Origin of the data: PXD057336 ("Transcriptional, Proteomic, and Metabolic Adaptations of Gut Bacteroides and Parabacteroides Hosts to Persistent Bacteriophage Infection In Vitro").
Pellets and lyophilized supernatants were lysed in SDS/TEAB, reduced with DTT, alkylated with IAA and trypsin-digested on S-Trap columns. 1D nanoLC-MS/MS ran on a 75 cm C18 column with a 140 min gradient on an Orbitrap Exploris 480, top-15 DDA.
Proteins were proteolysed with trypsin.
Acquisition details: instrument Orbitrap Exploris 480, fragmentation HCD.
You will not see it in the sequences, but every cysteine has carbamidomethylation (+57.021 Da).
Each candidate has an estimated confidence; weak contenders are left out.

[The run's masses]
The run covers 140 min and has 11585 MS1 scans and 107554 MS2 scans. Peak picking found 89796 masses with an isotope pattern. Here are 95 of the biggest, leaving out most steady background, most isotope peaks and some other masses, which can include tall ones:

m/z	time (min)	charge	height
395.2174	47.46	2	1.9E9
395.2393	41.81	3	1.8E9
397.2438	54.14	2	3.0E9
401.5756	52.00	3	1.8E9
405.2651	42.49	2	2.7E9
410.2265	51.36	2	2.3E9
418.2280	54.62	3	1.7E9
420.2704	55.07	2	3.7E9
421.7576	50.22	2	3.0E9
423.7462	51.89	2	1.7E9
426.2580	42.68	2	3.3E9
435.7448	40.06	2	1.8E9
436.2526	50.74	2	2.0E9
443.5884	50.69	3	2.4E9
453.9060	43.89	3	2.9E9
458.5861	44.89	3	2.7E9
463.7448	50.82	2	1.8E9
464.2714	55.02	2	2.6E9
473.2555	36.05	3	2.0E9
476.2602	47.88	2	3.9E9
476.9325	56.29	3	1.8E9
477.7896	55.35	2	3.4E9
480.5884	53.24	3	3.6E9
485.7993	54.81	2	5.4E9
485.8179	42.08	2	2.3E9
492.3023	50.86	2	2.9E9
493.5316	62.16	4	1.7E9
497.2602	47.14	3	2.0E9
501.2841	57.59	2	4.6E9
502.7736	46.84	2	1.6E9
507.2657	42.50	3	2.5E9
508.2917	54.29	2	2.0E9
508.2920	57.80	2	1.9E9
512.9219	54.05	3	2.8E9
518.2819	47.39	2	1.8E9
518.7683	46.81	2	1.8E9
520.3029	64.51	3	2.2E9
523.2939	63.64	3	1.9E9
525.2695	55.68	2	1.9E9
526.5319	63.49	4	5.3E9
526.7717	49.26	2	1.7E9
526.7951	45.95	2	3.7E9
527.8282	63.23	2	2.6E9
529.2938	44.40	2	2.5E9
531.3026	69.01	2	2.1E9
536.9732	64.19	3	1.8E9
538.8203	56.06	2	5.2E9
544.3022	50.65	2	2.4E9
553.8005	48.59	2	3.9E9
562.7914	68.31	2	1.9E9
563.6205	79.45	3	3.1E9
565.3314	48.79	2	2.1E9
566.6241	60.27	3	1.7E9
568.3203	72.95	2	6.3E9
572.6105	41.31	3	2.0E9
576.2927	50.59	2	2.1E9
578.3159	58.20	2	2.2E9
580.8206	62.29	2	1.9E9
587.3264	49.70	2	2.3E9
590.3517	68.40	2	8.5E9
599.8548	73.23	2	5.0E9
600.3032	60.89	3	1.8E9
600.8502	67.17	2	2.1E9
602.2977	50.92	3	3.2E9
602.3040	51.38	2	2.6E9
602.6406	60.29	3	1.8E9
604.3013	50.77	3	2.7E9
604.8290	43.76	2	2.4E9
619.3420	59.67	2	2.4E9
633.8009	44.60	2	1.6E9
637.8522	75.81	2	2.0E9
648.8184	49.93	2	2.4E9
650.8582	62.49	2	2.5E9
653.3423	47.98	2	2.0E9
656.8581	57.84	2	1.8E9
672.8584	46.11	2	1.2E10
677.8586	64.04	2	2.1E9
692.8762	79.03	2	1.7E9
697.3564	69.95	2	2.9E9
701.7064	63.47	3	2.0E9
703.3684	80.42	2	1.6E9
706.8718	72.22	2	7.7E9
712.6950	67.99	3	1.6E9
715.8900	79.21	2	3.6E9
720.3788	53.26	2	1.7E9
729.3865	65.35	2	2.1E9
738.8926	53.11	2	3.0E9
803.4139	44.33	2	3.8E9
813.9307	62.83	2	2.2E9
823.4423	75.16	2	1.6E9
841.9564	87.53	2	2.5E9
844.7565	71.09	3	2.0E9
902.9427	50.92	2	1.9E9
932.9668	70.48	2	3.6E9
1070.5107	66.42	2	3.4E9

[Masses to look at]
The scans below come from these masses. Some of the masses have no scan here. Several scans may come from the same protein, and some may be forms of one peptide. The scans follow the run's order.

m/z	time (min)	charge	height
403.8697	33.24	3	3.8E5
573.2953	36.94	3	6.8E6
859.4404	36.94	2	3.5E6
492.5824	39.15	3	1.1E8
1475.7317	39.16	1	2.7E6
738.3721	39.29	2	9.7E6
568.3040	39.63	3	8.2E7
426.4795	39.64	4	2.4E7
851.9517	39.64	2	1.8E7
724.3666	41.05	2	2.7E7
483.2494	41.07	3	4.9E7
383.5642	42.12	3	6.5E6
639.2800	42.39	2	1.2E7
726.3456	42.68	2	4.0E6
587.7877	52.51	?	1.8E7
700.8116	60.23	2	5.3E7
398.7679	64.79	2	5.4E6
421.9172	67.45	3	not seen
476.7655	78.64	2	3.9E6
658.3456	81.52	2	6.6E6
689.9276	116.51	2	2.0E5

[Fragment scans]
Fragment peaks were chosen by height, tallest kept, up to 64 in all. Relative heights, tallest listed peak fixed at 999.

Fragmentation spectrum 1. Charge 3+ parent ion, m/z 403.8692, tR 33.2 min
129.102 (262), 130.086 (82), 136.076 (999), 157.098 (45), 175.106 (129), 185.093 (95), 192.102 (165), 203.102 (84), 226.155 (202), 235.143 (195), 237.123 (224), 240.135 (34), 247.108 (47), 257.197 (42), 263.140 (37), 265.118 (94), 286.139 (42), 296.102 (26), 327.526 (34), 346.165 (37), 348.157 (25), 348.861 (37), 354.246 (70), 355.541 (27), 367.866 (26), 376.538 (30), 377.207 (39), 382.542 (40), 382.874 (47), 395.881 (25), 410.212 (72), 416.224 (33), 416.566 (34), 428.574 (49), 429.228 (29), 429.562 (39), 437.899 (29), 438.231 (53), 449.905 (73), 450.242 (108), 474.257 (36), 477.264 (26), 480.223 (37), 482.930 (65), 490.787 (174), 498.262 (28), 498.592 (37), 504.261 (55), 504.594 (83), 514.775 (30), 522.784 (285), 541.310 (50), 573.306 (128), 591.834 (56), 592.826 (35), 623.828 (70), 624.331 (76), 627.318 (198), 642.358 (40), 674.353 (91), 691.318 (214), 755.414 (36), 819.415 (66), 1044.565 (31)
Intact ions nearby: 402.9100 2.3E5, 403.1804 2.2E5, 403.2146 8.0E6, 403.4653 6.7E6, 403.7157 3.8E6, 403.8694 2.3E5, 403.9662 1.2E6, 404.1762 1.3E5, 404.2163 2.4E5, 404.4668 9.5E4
Labelled peaks: none made
Assignment: unassigned

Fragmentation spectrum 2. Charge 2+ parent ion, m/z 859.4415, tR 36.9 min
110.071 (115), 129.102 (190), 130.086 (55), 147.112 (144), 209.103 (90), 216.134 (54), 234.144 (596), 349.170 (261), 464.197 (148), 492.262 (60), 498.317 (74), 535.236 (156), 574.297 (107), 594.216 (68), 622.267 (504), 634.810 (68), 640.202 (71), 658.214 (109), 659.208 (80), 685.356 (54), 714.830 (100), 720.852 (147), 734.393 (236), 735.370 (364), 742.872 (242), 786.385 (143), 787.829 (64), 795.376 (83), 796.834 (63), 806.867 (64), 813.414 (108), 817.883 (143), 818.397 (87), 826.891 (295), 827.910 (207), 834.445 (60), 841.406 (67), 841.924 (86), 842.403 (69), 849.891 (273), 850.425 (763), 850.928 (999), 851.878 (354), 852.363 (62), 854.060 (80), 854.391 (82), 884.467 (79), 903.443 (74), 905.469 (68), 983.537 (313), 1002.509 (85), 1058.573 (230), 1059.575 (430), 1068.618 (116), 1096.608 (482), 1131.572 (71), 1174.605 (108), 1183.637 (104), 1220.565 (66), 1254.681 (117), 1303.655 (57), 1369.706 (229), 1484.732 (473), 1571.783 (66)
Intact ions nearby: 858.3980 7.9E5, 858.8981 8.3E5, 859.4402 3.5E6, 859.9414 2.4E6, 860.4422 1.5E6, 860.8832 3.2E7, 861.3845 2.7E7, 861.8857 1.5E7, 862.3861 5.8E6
Labelled peaks: y1-H2O = 129.102, y1-NH3 = 130.086, y1 = 147.112, y2-H2O = 216.134, y2 = 234.144, y3 = 349.170, y4 = 464.197, b9 2+ = 492.262, b4 = 498.317, y5 = 535.236, y6 = 622.267, b13 2+ = 685.356, b14 2+ = 742.872, b15 2+ = 786.385, b7 = 813.414, p-H2O 2+ = 850.425, p-NH3 2+ = 850.928, b8 = 884.467, y9 = 905.469, b9 = 983.537, a10 = 1068.618, b10 = 1096.608, b11 = 1183.637, y12 = 1220.565, b12 = 1254.681, b13 = 1369.706, b14 = 1484.732, b15 = 1571.783
Assignment: NKVRGEEAVISADDSK
How sure: 99%
Also possible: none in contention
From: Acetate kinase (ackA, A0A4Q5H830, Bacteroides intestinalis)

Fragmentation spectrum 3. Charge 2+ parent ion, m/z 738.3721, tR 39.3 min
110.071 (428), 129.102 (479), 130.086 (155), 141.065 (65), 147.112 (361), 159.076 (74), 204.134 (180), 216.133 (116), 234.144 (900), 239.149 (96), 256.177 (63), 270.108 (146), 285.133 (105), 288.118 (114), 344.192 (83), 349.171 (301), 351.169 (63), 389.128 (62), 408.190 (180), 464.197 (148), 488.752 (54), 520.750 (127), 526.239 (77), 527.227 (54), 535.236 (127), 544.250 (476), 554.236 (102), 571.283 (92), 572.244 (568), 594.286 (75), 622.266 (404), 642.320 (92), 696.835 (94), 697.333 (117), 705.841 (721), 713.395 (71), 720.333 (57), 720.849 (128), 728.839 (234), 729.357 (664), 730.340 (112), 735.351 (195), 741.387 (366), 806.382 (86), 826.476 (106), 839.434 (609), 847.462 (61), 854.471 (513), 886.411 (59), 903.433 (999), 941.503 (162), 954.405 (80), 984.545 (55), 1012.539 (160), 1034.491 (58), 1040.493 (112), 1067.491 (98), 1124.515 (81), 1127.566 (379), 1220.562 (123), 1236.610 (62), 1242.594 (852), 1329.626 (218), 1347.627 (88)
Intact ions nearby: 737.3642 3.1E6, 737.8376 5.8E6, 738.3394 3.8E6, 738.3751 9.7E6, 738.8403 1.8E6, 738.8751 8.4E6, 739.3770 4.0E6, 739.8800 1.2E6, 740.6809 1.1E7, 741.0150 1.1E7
Against scan 2, the neutral mass is about 242.14 Da lighter. Recurring here: that scan's y1, y2, y3, y4, y5, y6 and y12. Shifted by that mass: scan 2's b4 to 256.177 (b2 here), b7 to 571.283 (b5 here), b8 to 642.320 (b6 here), b9 to 741.387 (b7 here), b10 to 854.471 (b8 here).
Labelled peaks: y1-H2O = 129.102, y1-NH3 = 130.086, y1 = 147.112, y2-H2O = 216.133, y2 = 234.144, b2-NH3 = 239.149, b2 = 256.177, y3 = 349.171, SADD internal = 389.128, y4 = 464.197, y5 = 535.236, b5 = 571.283, y6 = 622.266, b6 = 642.320, a7 = 713.395, p-H2O 2+ = 729.357, y7 = 735.351, b7 = 741.387, a8 = 826.476, b8 = 854.471, b9 = 941.503, a10 = 984.545, b10 = 1012.539, y10 = 1034.491, b11 = 1127.566, y12 = 1220.562, b12 = 1242.594, b13 = 1329.626
Assignment: VRGEEAVISADDSK
How sure: 99%
Also possible: none in contention
From: Acetate kinase (ackA, A0A4Q5H830, Bacteroides intestinalis)
Probable co-eluting peptide: GTEFHPGNNIGM(+15.99)GK, charge 2, m/z 737.84; its peaks: b2 = 159.076, y2 = 204.134, b3 = 288.118, y3 = 351.169, y4 = 408.190, b5 = 572.244, y8 = 806.382, y9 = 903.433, b9 = 954.405, y10 = 1040.493, b10 = 1067.491, b11 = 1124.515

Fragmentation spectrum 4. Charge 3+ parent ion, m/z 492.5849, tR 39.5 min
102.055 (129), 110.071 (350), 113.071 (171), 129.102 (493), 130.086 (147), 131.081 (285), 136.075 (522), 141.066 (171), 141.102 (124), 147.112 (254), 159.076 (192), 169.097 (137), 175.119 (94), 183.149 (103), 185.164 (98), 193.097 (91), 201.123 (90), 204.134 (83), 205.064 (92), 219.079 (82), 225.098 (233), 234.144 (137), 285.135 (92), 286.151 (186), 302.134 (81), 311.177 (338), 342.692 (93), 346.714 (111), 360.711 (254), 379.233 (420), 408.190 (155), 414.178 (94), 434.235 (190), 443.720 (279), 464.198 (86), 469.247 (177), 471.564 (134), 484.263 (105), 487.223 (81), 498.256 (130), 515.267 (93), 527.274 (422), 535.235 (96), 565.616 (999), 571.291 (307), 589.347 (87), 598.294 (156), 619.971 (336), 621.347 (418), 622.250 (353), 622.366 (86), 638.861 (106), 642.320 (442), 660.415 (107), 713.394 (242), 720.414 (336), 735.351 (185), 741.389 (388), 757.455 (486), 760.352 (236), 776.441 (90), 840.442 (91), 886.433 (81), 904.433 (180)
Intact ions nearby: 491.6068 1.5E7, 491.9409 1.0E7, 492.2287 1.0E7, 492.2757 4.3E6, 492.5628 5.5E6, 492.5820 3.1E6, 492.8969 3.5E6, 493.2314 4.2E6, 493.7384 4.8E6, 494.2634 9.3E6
Same neutral mass as scan 3, in a different charge state and at about the same time. Shared peaks include scan 3's b6, b7, y1, y2, y4, y5 and y7.
Labelled peaks: immonium E = 102.055, y1-H2O = 129.102, y1-NH3 = 130.086, y1 = 147.112, y2 = 234.144, y4 = 464.198, b10-NH3 2+ = 498.256, y5 = 535.235, b6 = 642.320, a7 = 713.394, y7 = 735.351, b7 = 741.389
Assignment: VRGEEAVISADDSK
How sure: 99%
Also possible: none in contention
From: Acetate kinase (ackA, A0A4Q5H830, Bacteroides intestinalis)

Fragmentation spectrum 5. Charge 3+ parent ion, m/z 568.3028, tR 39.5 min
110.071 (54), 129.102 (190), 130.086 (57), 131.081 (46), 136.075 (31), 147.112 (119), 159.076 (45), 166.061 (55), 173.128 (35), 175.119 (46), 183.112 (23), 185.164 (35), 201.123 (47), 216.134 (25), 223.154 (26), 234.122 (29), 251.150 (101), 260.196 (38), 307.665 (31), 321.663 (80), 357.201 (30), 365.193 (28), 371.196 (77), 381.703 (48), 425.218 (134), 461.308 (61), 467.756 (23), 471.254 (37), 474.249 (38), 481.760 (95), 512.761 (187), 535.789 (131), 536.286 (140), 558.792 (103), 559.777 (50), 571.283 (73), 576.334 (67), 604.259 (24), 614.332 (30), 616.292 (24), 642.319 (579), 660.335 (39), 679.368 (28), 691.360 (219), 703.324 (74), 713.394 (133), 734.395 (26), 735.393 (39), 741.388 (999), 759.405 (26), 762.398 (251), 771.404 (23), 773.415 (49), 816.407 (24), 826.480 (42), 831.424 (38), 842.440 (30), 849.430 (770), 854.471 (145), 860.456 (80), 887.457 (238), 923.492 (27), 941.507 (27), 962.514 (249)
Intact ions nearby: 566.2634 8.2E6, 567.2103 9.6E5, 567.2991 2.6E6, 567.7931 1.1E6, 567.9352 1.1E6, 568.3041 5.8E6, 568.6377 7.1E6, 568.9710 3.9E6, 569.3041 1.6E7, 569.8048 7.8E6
Compared with scan 4, the neutral mass is about 227.15 Da heavier. Shared peaks include scan 4's b6, b7 and y1. Moved by the same mass: scan 4's y2 to 461.308 (y4 here), y4 to 691.360 (y6 here), y5 to 762.398 (y7 here), y7 to 962.514 (y9 here).
Labelled peaks: y1-H2O = 129.102, y1-NH3 = 130.086, SA-CO internal = 131.081, y1 = 147.112, SA internal = 159.076, IS-CO internal = 173.128, IS-H2O internal = 183.112, IS internal = 201.123, SK internal = 216.134, b6 2+ = 321.663, b7 2+ = 371.196, y7 2+ = 381.703, y8 2+ = 425.218, y4 = 461.308, b9 2+ = 471.254, y9 2+ = 481.760, b5 = 571.283, y5 = 576.334, b6 = 642.319, y6 = 691.360, a7 = 713.394, b7 = 741.388, y7 = 762.398, a8 = 826.480, y8-H2O = 831.424, y8 = 849.430, b8 = 854.471, b9-H2O = 923.492, b9 = 941.507, y9 = 962.514
Assignment: VRGEEAVISADDSKVK
How sure: 99%
Also possible: none in contention
From: Acetate kinase (ackA, A0A4Q5H830, Bacteroides intestinalis)

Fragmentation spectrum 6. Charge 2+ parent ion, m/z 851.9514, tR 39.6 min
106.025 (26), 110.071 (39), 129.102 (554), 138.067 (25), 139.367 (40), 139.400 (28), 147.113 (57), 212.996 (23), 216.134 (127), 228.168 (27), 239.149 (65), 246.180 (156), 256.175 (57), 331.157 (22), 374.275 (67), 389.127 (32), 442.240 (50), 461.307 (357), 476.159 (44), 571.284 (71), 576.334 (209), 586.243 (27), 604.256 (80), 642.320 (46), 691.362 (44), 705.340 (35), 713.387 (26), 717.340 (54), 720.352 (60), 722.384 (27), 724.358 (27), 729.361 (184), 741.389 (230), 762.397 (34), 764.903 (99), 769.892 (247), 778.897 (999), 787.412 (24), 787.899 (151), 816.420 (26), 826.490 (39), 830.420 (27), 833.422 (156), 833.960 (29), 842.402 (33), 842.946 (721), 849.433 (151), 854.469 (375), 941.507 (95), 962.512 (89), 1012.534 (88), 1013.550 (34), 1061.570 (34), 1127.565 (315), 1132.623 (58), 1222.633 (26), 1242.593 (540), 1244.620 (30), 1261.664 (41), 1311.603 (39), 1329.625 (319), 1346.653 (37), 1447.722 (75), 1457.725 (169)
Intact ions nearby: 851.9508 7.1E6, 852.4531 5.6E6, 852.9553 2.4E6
The same neutral mass as scan 5, in a different charge state and at about the same time. The peaks in common include that scan's b9, y1, y4, y5, y6, y7, y8 and y9.
Labelled peaks: y1-H2O = 129.102, y1 = 147.113, SK internal = 216.134, y2-H2O = 228.168, b2-NH3 = 239.149, y2 = 246.180, b2 = 256.175, y3 = 374.275, SADD internal = 389.127, b4 = 442.240, y4 = 461.307, b5 = 571.284, y5 = 576.334, b6 = 642.320, y6 = 691.362, a7 = 713.387, b14-H2O 2+ = 720.352, y14 2+ = 724.358, b14 2+ = 729.361, b7 = 741.389, y7 = 762.397, b15-H2O 2+ = 769.892, b15 2+ = 778.897, p-H2O 2+ = 842.946, y8 = 849.433, b8 = 854.469, b9 = 941.507, y9 = 962.512, b10 = 1012.534, y10 = 1061.570, b11 = 1127.565, y11 = 1132.623, b12 = 1242.593, y12 = 1261.664, b13-H2O = 1311.603, b13 = 1329.625, y14 = 1447.722, b14 = 1457.725
Assignment: VRGEEAVISADDSKVK
How sure: 99%
Also possible: none in contention
From: Acetate kinase (ackA, A0A4Q5H830, Bacteroides intestinalis)

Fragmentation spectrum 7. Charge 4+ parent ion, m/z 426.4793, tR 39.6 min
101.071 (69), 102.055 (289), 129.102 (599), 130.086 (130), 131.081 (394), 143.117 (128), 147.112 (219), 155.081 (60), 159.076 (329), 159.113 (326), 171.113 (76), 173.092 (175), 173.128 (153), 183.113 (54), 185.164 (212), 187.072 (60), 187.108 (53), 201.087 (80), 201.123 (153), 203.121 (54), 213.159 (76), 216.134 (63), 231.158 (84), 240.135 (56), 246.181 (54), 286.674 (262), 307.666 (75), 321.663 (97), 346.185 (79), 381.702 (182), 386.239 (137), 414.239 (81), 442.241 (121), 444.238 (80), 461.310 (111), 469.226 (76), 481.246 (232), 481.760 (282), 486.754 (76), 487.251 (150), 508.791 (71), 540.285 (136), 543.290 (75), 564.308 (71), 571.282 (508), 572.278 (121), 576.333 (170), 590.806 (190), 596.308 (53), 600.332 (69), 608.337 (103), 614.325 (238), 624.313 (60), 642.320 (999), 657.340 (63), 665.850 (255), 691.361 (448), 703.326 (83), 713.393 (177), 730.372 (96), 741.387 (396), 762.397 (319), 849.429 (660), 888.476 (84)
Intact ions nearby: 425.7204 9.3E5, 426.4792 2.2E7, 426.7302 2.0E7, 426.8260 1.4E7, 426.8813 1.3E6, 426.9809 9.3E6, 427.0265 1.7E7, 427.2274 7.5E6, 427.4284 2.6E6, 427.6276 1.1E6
Same neutral mass as scan 6, in a different charge state and at about the same time. Recurring here: that scan's b7, y1, y2, y4, y5, y6, y7 and y8.
Labelled peaks: immonium E = 102.055, y1-H2O = 129.102, y1-NH3 = 130.086, SA-CO internal = 131.081, AV-CO internal = 143.117, y1 = 147.112, SA internal = 159.076, AV internal = 171.113, EA-CO internal = 173.092, IS-CO internal = 173.128, IS-H2O internal = 183.113, VI-CO internal = 185.164, GE internal = 187.072, EA internal = 201.087, IS internal = 201.123, VI internal = 213.159, SK internal = 216.134, y4 2+ = 231.158, y2 = 246.181, b6 2+ = 321.663, y6 2+ = 346.185, y7 2+ = 381.702, b4 = 442.241, y4 = 461.310, y9 2+ = 481.760, a5 = 543.290, b5 = 571.282, y5 = 576.333, a6 = 614.325, b6-H2O = 624.313, b6 = 642.320, y6 = 691.361, a7 = 713.393, b7 = 741.387, y7 = 762.397, y8 = 849.429
Assignment: VRGEEAVISADDSKVK
How sure: 99%
Also possible: none in contention
From: Acetate kinase (ackA, A0A4Q5H830, Bacteroides intestinalis)

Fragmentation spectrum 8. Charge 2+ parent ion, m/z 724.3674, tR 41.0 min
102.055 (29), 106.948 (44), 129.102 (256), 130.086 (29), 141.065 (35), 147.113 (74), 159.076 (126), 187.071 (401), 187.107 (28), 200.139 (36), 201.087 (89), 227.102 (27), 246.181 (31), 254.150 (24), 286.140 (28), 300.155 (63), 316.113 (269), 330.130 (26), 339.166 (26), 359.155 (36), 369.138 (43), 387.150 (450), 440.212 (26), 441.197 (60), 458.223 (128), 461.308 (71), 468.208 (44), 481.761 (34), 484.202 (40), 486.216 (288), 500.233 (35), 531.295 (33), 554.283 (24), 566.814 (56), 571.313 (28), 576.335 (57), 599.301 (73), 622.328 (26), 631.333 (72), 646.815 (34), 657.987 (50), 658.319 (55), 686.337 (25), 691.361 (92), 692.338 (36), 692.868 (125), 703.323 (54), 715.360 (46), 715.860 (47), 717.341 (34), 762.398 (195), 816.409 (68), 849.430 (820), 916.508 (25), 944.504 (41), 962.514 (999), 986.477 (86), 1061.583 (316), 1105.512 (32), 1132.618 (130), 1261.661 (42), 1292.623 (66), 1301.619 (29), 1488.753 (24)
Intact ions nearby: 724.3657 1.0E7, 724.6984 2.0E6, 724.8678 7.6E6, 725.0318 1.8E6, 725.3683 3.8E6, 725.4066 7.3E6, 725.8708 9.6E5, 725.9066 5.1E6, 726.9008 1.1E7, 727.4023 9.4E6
Compared with scan 5, the neutral mass is about 255.17 Da lighter. Shared peaks include scan 5's y1, y4, y5, y6, y7, y8, y9 and y9 2+. Shifted by that mass: that scan's b5 to 316.113 (b3 here), b6 to 387.150 (b4 here), b7 to 486.216 (b5 here), b8 to 599.301 (b6 here), b9 to 686.337 (b7 here).
Labelled peaks: immonium E = 102.055, y1-H2O = 129.102, y1-NH3 = 130.086, y1 = 147.113, a2 = 159.076, b2 = 187.071, EA internal = 201.087, y2 = 246.181, EAV internal = 300.155, b3 = 316.113, EEA internal = 330.130, a4 = 359.155, b4-H2O = 369.138, b4 = 387.150, a5 = 458.223, y4 = 461.308, b5-H2O = 468.208, y9 2+ = 481.761, b5 = 486.216, y10 2+ = 531.295, y11 2+ = 566.814, y5 = 576.335, b6 = 599.301, y12-H2O 2+ = 622.328, y12 2+ = 631.333, b7 = 686.337, y6 = 691.361, p-H2O 2+ = 715.360, p-NH3 2+ = 715.860, y7 = 762.398, y8 = 849.430, y9-H2O = 944.504, y9 = 962.514, y10 = 1061.583, y11 = 1132.618, y12 = 1261.661, b13 = 1301.619
Assignment: GEEAVISADDSKVK
How sure: 99%
Also possible: none in contention
From: Acetate kinase (ackA, A0A4Q5H830, Bacteroides intestinalis)

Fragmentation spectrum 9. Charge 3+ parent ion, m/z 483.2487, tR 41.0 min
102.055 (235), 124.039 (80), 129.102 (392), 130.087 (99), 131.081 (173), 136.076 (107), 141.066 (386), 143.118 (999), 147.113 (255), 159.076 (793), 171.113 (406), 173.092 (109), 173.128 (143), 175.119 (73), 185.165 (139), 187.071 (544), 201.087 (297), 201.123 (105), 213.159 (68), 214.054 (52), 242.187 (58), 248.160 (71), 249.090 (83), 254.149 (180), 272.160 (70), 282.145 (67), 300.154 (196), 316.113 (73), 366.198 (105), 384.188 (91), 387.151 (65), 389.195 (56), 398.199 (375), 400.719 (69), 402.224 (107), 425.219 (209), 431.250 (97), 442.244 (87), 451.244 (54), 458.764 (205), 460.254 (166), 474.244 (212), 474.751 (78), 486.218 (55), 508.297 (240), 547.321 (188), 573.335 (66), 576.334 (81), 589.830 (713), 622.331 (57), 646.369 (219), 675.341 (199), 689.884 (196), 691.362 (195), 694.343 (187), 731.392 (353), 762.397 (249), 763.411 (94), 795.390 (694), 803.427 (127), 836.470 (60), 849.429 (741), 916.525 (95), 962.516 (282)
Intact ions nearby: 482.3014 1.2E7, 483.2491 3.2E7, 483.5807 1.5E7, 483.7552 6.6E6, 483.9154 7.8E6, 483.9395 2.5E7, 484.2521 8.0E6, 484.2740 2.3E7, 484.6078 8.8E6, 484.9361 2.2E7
The same neutral mass as scan 8, at another charge and at about the same time. Recurring here: scan 8's b4, b5, y1, y5, y6, y7, y8 and y9.
Labelled peaks: immonium E = 102.055, y1-H2O = 129.102, y1-NH3 = 130.087, y1 = 147.113, a2 = 159.076, b2 = 187.071, ISA-H2O internal = 254.149, ISA internal = 272.160, EAV-H2O internal = 282.145, EAV internal = 300.154, b3 = 316.113, b4 = 387.151, y8 2+ = 425.219, b5 = 486.218, y5 = 576.334, y12-H2O 2+ = 622.331, y6 = 691.362, y7 = 762.397, y8 = 849.429, y9 = 962.516
Assignment: GEEAVISADDSKVK
How sure: 99%
Also possible: none in contention
From: Acetate kinase (ackA, A0A4Q5H830, Bacteroides intestinalis)

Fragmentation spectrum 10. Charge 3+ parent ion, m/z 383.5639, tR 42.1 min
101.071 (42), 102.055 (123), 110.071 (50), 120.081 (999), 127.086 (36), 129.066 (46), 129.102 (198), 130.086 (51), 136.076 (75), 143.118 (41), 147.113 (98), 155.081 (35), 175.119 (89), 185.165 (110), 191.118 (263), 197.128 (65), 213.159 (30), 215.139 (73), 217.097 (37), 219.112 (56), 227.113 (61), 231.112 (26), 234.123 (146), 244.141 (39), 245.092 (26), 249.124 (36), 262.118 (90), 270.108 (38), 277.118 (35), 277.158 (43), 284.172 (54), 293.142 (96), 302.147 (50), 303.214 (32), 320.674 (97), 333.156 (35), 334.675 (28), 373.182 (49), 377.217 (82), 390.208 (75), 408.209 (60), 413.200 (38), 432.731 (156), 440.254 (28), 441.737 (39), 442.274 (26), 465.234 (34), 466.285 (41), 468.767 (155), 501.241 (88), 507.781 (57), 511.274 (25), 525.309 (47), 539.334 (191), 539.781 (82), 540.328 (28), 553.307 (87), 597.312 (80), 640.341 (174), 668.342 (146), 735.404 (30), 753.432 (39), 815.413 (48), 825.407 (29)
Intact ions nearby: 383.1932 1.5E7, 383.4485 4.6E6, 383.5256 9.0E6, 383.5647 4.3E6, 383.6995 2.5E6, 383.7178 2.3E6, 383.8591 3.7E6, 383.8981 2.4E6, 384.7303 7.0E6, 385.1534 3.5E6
Labelled peaks: y1 = 175.119, a2 = 185.165, b2 = 213.159, y8 2+ = 440.254, y4 = 442.274, y9 2+ = 468.767, y10 2+ = 525.309, y5 = 539.334
Assignment: VLGPDKPPVAR
How sure: 90%
Also possible: none in contention
From: Replication restart protein PriA (priA, A0A4Q5HK62, Bacteroides intestinalis)
Probable co-eluting peptide: AFNFANQAHK, charge 3, m/z 383.19; its peaks: y1 = 147.113, b2 = 219.112, y2 = 284.172, b3 = 333.156, y5 = 597.312, y6 = 668.342, y7 = 815.413

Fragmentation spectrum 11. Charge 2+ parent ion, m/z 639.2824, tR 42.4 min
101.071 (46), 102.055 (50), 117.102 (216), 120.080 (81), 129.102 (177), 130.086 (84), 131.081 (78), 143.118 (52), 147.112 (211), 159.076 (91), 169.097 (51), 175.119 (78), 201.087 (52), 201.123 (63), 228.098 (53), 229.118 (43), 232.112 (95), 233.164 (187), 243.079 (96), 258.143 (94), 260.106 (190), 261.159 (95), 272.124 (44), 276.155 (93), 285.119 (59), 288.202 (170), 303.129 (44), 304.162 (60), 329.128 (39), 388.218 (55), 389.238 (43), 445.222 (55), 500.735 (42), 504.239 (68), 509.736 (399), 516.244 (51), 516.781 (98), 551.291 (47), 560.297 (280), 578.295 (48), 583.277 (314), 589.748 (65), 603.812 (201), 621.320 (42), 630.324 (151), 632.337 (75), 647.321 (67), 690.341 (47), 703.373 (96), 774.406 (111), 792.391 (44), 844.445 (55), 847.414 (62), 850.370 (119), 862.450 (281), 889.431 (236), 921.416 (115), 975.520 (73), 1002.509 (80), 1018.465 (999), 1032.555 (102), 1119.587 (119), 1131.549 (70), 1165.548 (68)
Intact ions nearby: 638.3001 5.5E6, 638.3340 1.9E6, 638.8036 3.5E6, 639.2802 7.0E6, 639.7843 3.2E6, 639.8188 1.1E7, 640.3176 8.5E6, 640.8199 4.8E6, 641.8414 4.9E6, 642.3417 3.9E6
Labelled peaks: immonium E = 102.055, y1 = 175.119, a2 = 232.112, b2 = 260.106, y2 = 288.202, CPA internal = 329.128, y9 2+ = 509.736, y10 2+ = 589.748, y6 = 690.341, y7 = 850.370, y8 = 921.416, y9 = 1018.465
Assignment: VCPACEGTDLR
How sure: 99%
Also possible: none in contention
From: Replication restart protein PriA (priA, A0A4Q5HK62, Bacteroides intestinalis)
Probable co-eluting peptide: IFEDAAKAEER, charge 2, m/z 639.82; its peaks: b2 = 261.159, y2 = 304.162, y4 = 504.239, y5 = 632.337, y6 = 703.373, y7 = 774.406, y8 = 889.431, y10 = 1165.548

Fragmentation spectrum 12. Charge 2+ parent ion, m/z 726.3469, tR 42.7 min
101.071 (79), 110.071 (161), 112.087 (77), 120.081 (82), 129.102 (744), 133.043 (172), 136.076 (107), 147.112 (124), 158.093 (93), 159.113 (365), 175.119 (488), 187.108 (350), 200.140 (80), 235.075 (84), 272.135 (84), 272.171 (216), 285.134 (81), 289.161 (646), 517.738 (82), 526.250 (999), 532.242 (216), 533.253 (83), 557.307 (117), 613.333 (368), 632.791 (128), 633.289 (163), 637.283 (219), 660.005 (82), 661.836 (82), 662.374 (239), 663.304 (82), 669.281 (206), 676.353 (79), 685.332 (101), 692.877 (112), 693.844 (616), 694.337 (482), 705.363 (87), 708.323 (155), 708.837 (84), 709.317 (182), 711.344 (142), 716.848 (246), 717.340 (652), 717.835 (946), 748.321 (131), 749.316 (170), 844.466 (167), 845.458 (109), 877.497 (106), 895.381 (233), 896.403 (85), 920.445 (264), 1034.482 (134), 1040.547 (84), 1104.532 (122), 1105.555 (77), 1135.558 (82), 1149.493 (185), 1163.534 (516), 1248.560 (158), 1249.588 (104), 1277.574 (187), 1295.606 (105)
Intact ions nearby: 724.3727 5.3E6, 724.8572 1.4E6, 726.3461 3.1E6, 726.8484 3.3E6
Labelled peaks: immonium R-NH3 = 112.087, immonium F = 120.081, y1-NH3 = 158.093, a2 = 159.113, y1 = 175.119, b2 = 187.108, y2-NH3 = 272.135, y2 = 289.161, y8-NH3 2+ = 517.738, y8 2+ = 526.250, y4 = 532.242, b5 = 557.307, y10 2+ = 633.289, p-H2O 2+ = 717.340, p-NH3 2+ = 717.835, y6 = 748.321, y7 = 895.381, b8 = 920.445, b9 = 1034.482, y9-NH3 = 1149.493, b10 = 1163.534, y10-NH3 = 1248.560, b11 = 1277.574
Assignment: SVVDRFSENENR
How sure: 99%
Also possible: none in contention
From: M23 family metallopeptidase (EAJ06_16415, A0A4Q5HB83, Bacteroides intestinalis)

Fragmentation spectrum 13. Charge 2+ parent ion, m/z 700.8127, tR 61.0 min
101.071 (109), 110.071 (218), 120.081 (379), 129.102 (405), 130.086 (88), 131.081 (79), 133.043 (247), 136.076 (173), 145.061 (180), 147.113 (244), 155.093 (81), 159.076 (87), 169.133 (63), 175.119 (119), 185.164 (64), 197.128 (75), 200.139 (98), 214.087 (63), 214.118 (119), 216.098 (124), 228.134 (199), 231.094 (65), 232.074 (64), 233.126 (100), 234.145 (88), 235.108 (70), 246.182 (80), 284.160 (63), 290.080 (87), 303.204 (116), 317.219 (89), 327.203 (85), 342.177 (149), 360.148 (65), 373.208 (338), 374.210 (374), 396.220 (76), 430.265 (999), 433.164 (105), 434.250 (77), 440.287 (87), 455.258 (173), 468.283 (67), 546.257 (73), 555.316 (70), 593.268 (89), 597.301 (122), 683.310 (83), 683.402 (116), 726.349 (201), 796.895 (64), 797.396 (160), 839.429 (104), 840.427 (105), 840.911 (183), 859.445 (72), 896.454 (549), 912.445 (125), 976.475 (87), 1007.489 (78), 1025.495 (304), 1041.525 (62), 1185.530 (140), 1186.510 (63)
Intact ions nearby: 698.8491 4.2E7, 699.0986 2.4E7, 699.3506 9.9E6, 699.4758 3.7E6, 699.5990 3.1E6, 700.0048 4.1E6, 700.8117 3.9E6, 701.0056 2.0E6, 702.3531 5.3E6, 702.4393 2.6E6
Labelled peaks: y1-H2O = 129.102, y1-NH3 = 130.086, immonium C(cam) = 133.043, immonium Y = 136.076, b2 = 145.061, y1 = 147.113, b3 = 216.098, y2 = 246.182, y3 = 303.204, y10 2+ = 593.268, y5 = 597.301, y6 = 726.349, y7 = 839.429, y7 M+1 = 840.427, y8 = 896.454, y9-H2O = 1007.489, y9 = 1025.495, y10 = 1185.530
Assignment: SGACEGLEYMGVK
How sure: 99%
Also possible: none in contention
From: Acetate kinase (ackA, A0A4Q5H830, Bacteroides intestinalis)

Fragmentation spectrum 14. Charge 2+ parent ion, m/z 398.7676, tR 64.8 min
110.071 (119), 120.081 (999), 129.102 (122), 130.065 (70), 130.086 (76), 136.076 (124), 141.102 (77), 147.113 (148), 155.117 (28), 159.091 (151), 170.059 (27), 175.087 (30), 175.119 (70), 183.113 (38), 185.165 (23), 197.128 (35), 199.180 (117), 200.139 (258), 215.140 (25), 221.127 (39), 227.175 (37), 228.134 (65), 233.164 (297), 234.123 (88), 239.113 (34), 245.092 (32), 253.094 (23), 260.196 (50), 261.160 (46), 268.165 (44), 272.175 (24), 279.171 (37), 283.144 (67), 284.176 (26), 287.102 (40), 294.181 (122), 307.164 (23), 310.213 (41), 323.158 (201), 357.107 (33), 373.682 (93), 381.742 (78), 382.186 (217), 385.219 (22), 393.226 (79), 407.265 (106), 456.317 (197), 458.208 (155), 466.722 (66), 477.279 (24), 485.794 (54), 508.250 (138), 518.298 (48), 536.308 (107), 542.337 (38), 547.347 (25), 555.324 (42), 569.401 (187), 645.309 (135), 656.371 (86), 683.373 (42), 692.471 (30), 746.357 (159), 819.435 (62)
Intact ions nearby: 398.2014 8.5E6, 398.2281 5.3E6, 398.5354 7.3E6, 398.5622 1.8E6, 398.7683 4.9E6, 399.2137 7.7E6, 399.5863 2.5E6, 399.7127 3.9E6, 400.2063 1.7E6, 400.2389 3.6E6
Labelled peaks: y1-H2O = 129.102, y1-NH3 = 130.086, y1 = 147.113, a2 = 200.139, b2 = 228.134, y2 = 260.196, y4 = 456.317, y5 = 569.401
Assignment: NILPVIK
How sure: 40%
Also possible: none in contention
From: Replication restart protein PriA (priA, A0A4Q5HK62, Bacteroides intestinalis), if the peptide is right

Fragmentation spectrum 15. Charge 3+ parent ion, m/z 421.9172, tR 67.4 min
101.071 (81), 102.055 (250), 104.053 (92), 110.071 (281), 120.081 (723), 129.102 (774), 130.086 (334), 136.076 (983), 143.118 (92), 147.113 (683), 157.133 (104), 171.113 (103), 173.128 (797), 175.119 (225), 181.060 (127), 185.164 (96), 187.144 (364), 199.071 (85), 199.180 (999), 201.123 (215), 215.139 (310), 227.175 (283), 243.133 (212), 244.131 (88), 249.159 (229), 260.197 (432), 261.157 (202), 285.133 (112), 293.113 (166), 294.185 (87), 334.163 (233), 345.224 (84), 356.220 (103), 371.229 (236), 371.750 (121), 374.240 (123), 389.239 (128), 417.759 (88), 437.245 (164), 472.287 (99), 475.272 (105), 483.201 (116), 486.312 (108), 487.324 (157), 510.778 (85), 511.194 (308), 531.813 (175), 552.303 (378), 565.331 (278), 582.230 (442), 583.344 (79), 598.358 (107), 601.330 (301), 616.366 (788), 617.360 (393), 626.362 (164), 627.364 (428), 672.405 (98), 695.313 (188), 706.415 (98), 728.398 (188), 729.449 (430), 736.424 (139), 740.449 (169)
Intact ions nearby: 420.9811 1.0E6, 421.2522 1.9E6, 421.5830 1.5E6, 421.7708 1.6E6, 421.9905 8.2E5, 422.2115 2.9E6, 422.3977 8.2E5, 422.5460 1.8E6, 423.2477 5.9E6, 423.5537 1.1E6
Labelled peaks: immonium E = 102.055, immonium F = 120.081, y1-H2O = 129.102, y1-NH3 = 130.086, y1 = 147.113, a2 = 173.128, b2 = 201.123, y7 2+ = 417.759, y8 2+ = 475.272, y9 2+ = 531.813, y6 = 706.415
Assignment: SLLDKEAIFVK picked at isotope +1
How sure: 85%
Also possible: none in contention
From: Replication restart protein PriA (priA, A0A4Q5HK62, Bacteroides intestinalis)

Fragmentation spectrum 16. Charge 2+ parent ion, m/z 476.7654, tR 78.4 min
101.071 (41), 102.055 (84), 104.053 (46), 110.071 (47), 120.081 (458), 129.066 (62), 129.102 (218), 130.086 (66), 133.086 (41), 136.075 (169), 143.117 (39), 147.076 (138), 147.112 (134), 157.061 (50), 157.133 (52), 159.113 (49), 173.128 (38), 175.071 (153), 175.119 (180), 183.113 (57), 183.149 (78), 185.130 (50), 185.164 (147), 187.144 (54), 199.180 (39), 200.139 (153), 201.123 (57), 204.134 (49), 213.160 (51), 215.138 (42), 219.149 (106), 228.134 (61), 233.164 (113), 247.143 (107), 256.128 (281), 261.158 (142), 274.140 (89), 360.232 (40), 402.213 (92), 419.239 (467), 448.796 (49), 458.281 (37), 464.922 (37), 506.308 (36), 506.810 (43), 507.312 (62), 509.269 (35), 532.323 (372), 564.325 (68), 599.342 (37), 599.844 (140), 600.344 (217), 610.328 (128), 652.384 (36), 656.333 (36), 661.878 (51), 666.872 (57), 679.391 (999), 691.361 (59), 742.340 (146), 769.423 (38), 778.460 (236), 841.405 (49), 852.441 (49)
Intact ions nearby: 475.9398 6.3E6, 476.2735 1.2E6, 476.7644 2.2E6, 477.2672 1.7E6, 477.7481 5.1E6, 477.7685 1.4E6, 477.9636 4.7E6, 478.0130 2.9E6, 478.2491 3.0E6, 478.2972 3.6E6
Labelled peaks: immonium F = 120.081, a2 = 147.076, b2-H2O = 157.061, b2 = 175.071, y1 = 175.119, VF-CO internal = 219.149, FL-CO internal = 233.164, VF internal = 247.143, b3-H2O = 256.128, FL internal = 261.158, b3 = 274.140, y3-NH3 = 402.213, y3 = 419.239, y4 = 532.323, y5 = 679.391, y6 = 778.460
Assignment: SSVFLPFR
How sure: 99%
Also possible: none in contention
From: Replication restart protein PriA (priA, A0A4Q5HK62, Bacteroides intestinalis)

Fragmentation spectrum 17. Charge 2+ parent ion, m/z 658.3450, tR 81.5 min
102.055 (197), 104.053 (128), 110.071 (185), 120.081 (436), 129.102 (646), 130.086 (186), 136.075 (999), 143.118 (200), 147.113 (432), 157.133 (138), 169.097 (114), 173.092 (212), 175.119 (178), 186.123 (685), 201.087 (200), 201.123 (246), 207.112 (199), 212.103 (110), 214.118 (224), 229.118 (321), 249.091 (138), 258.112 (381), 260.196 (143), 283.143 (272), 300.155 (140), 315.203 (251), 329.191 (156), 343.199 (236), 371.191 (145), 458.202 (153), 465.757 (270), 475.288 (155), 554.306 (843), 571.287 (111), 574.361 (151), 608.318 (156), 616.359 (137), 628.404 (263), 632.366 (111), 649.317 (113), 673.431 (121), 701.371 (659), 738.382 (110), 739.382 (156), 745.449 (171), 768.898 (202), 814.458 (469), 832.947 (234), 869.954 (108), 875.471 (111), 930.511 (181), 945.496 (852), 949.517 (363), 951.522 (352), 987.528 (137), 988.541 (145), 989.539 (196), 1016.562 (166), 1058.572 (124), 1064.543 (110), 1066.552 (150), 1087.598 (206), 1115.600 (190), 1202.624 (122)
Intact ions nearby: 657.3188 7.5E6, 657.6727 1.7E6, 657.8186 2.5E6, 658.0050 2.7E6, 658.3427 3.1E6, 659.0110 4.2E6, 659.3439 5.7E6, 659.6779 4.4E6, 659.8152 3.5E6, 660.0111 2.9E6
Labelled peaks: immonium E = 102.055, immonium M = 104.053, immonium F = 120.081, a2 = 173.092, y1 = 175.119, b2 = 201.087, b3 = 258.112, y3 = 329.191, a4 = 343.199, b4 = 371.191, y5 = 554.306, y6 = 701.371, y7 = 814.458, y8 = 945.496, y9 = 1058.572, b10-H2O = 1066.552, y10 = 1115.600
Assignment: AEGIMLFPQPGR
How sure: 99%
Also possible: none in contention
From: M23 family metallopeptidase (EAJ06_16415, A0A4Q5HB83, Bacteroides intestinalis)
Probable co-eluting peptide: LDAGDVIEVVGTK, charge 2, m/z 658.36; its peaks: y1 = 147.113, b2 = 229.118, b3 = 300.155, y7 = 745.449, y10 = 1016.562, y11 = 1087.598, y12 = 1202.624

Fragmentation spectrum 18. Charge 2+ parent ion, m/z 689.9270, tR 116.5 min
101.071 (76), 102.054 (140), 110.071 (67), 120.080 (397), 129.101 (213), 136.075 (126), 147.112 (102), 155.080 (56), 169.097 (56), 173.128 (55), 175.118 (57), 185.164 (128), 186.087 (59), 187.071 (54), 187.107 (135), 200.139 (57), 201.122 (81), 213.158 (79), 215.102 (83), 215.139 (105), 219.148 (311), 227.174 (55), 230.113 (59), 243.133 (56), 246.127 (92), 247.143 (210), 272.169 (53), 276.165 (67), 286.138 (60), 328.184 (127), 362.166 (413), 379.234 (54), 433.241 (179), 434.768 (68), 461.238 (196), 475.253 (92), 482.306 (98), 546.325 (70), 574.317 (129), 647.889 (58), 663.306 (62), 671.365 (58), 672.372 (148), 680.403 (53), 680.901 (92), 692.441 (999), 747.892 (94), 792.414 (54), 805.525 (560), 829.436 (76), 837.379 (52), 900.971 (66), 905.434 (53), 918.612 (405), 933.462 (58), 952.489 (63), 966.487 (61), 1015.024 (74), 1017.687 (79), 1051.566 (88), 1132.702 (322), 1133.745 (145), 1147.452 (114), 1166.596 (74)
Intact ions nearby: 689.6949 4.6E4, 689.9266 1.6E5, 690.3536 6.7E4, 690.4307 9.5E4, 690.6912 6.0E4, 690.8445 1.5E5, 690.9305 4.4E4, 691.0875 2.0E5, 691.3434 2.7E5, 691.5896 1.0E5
Labelled peaks: immonium F = 120.080, y1 = 175.118, VI-CO internal = 185.164, VD-CO internal = 187.107, VI internal = 213.158, VD internal = 215.102, a2 = 219.148, IL internal = 227.174, b2 = 247.143, y2 = 272.169, DVI internal = 328.184, b3 = 362.166, a4 = 433.241, b4 = 461.238, y4 = 482.306, a5 = 546.325, b5 = 574.317, y6 = 692.441, y7 = 805.525, y8 = 918.612, y9 = 1017.687, y10 = 1132.702
Assignment: FVDVILPLPLPR
How sure: 99%
Also possible: none in contention
From: Replication restart protein PriA (priA, A0A4Q5HK62, Bacteroides intestinalis)

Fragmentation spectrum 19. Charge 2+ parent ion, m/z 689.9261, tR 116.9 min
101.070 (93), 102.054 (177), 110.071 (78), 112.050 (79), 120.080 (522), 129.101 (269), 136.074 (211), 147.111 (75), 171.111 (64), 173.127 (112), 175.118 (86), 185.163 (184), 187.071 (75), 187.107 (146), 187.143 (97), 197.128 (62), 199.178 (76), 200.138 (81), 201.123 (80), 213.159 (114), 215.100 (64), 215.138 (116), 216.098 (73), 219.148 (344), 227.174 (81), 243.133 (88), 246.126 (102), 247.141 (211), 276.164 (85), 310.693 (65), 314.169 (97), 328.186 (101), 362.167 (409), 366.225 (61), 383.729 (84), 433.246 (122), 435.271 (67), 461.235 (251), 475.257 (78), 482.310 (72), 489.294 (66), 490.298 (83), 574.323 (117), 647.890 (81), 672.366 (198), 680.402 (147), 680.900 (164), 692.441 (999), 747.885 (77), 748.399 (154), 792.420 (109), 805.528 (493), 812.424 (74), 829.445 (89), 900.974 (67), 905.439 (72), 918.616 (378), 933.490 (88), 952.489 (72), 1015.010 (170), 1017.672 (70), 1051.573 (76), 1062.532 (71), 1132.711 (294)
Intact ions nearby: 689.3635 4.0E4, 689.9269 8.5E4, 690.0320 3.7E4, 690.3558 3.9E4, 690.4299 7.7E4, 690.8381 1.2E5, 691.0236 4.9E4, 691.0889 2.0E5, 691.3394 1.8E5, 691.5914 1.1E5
The same precursor as scan 18 and at about the same time. The peaks in common include scan 18's b5, y1, y4, y6, y7, y8, y9 and y10.
Labelled peaks: immonium F = 120.080, y1 = 175.118, VI-CO internal = 185.163, VD-CO internal = 187.107, IL-CO internal = 199.178, VI internal = 213.159, VD internal = 215.100, a2 = 219.148, IL internal = 227.174, b2 = 247.141, VDV internal = 314.169, DVI internal = 328.186, b3 = 362.167, a4 = 433.246, b4 = 461.235, y4 = 482.310, b5 = 574.323, y6 = 692.441, y7 = 805.528, y8 = 918.616, y9 = 1017.672, y10 = 1132.711
Assignment: FVDVILPLPLPR
How sure: 99%
Also possible: none in contention
From: Replication restart protein PriA (priA, A0A4Q5HK62, Bacteroides intestinalis)

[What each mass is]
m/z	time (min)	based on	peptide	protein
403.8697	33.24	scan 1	not assigned	-
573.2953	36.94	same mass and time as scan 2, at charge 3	NKVRGEEAVISADDSK	ackA
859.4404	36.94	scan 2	NKVRGEEAVISADDSK	ackA
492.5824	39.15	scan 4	VRGEEAVISADDSK	ackA
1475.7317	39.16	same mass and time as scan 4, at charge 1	VRGEEAVISADDSK	ackA
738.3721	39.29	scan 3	VRGEEAVISADDSK	ackA
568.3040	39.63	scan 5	VRGEEAVISADDSKVK	ackA
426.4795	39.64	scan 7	VRGEEAVISADDSKVK	ackA
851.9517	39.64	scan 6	VRGEEAVISADDSKVK	ackA
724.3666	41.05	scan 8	GEEAVISADDSKVK	ackA
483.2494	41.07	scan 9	GEEAVISADDSKVK	ackA
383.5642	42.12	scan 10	VLGPDKPPVAR	priA
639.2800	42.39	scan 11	VCPACEGTDLR	priA
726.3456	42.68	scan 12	SVVDRFSENENR	M23 family metallopeptidase (A0A4Q5HB83)
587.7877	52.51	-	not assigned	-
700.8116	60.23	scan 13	SGACEGLEYMGVK	ackA
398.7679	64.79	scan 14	NILPVIK (only a guess)	priA, if the peptide is right
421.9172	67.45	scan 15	SLLDKEAIFVK picked at isotope +1	priA
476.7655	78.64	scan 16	SSVFLPFR	priA
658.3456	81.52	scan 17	AEGIMLFPQPGR	M23 family metallopeptidase (A0A4Q5HB83)
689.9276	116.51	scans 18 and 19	FVDVILPLPLPR	priA

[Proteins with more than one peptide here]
- Scans 2, 3, 4, 5, 6, 7, 8, 9 and 13: 5 peptides of Acetate kinase (ackA, A0A4Q5H830, Bacteroides intestinalis). These scans cover residues 342-354 and 360-377 of its 400 residues.
- Scans 10, 11, 15, 16, 18 and 19: 5 peptides of Replication restart protein PriA (priA, A0A4Q5HK62, Bacteroides intestinalis). These scans cover residues 4-15, 163-173, 394-401, 569-579 and 762-772 of its 823 residues. Scan 14 may belong here too.
- Scans 12 and 17: 2 peptides of M23 family metallopeptidase (EAJ06_16415, A0A4Q5HB83, Bacteroides intestinalis). These scans cover residues 192-203 and 263-274 of its 557 residues.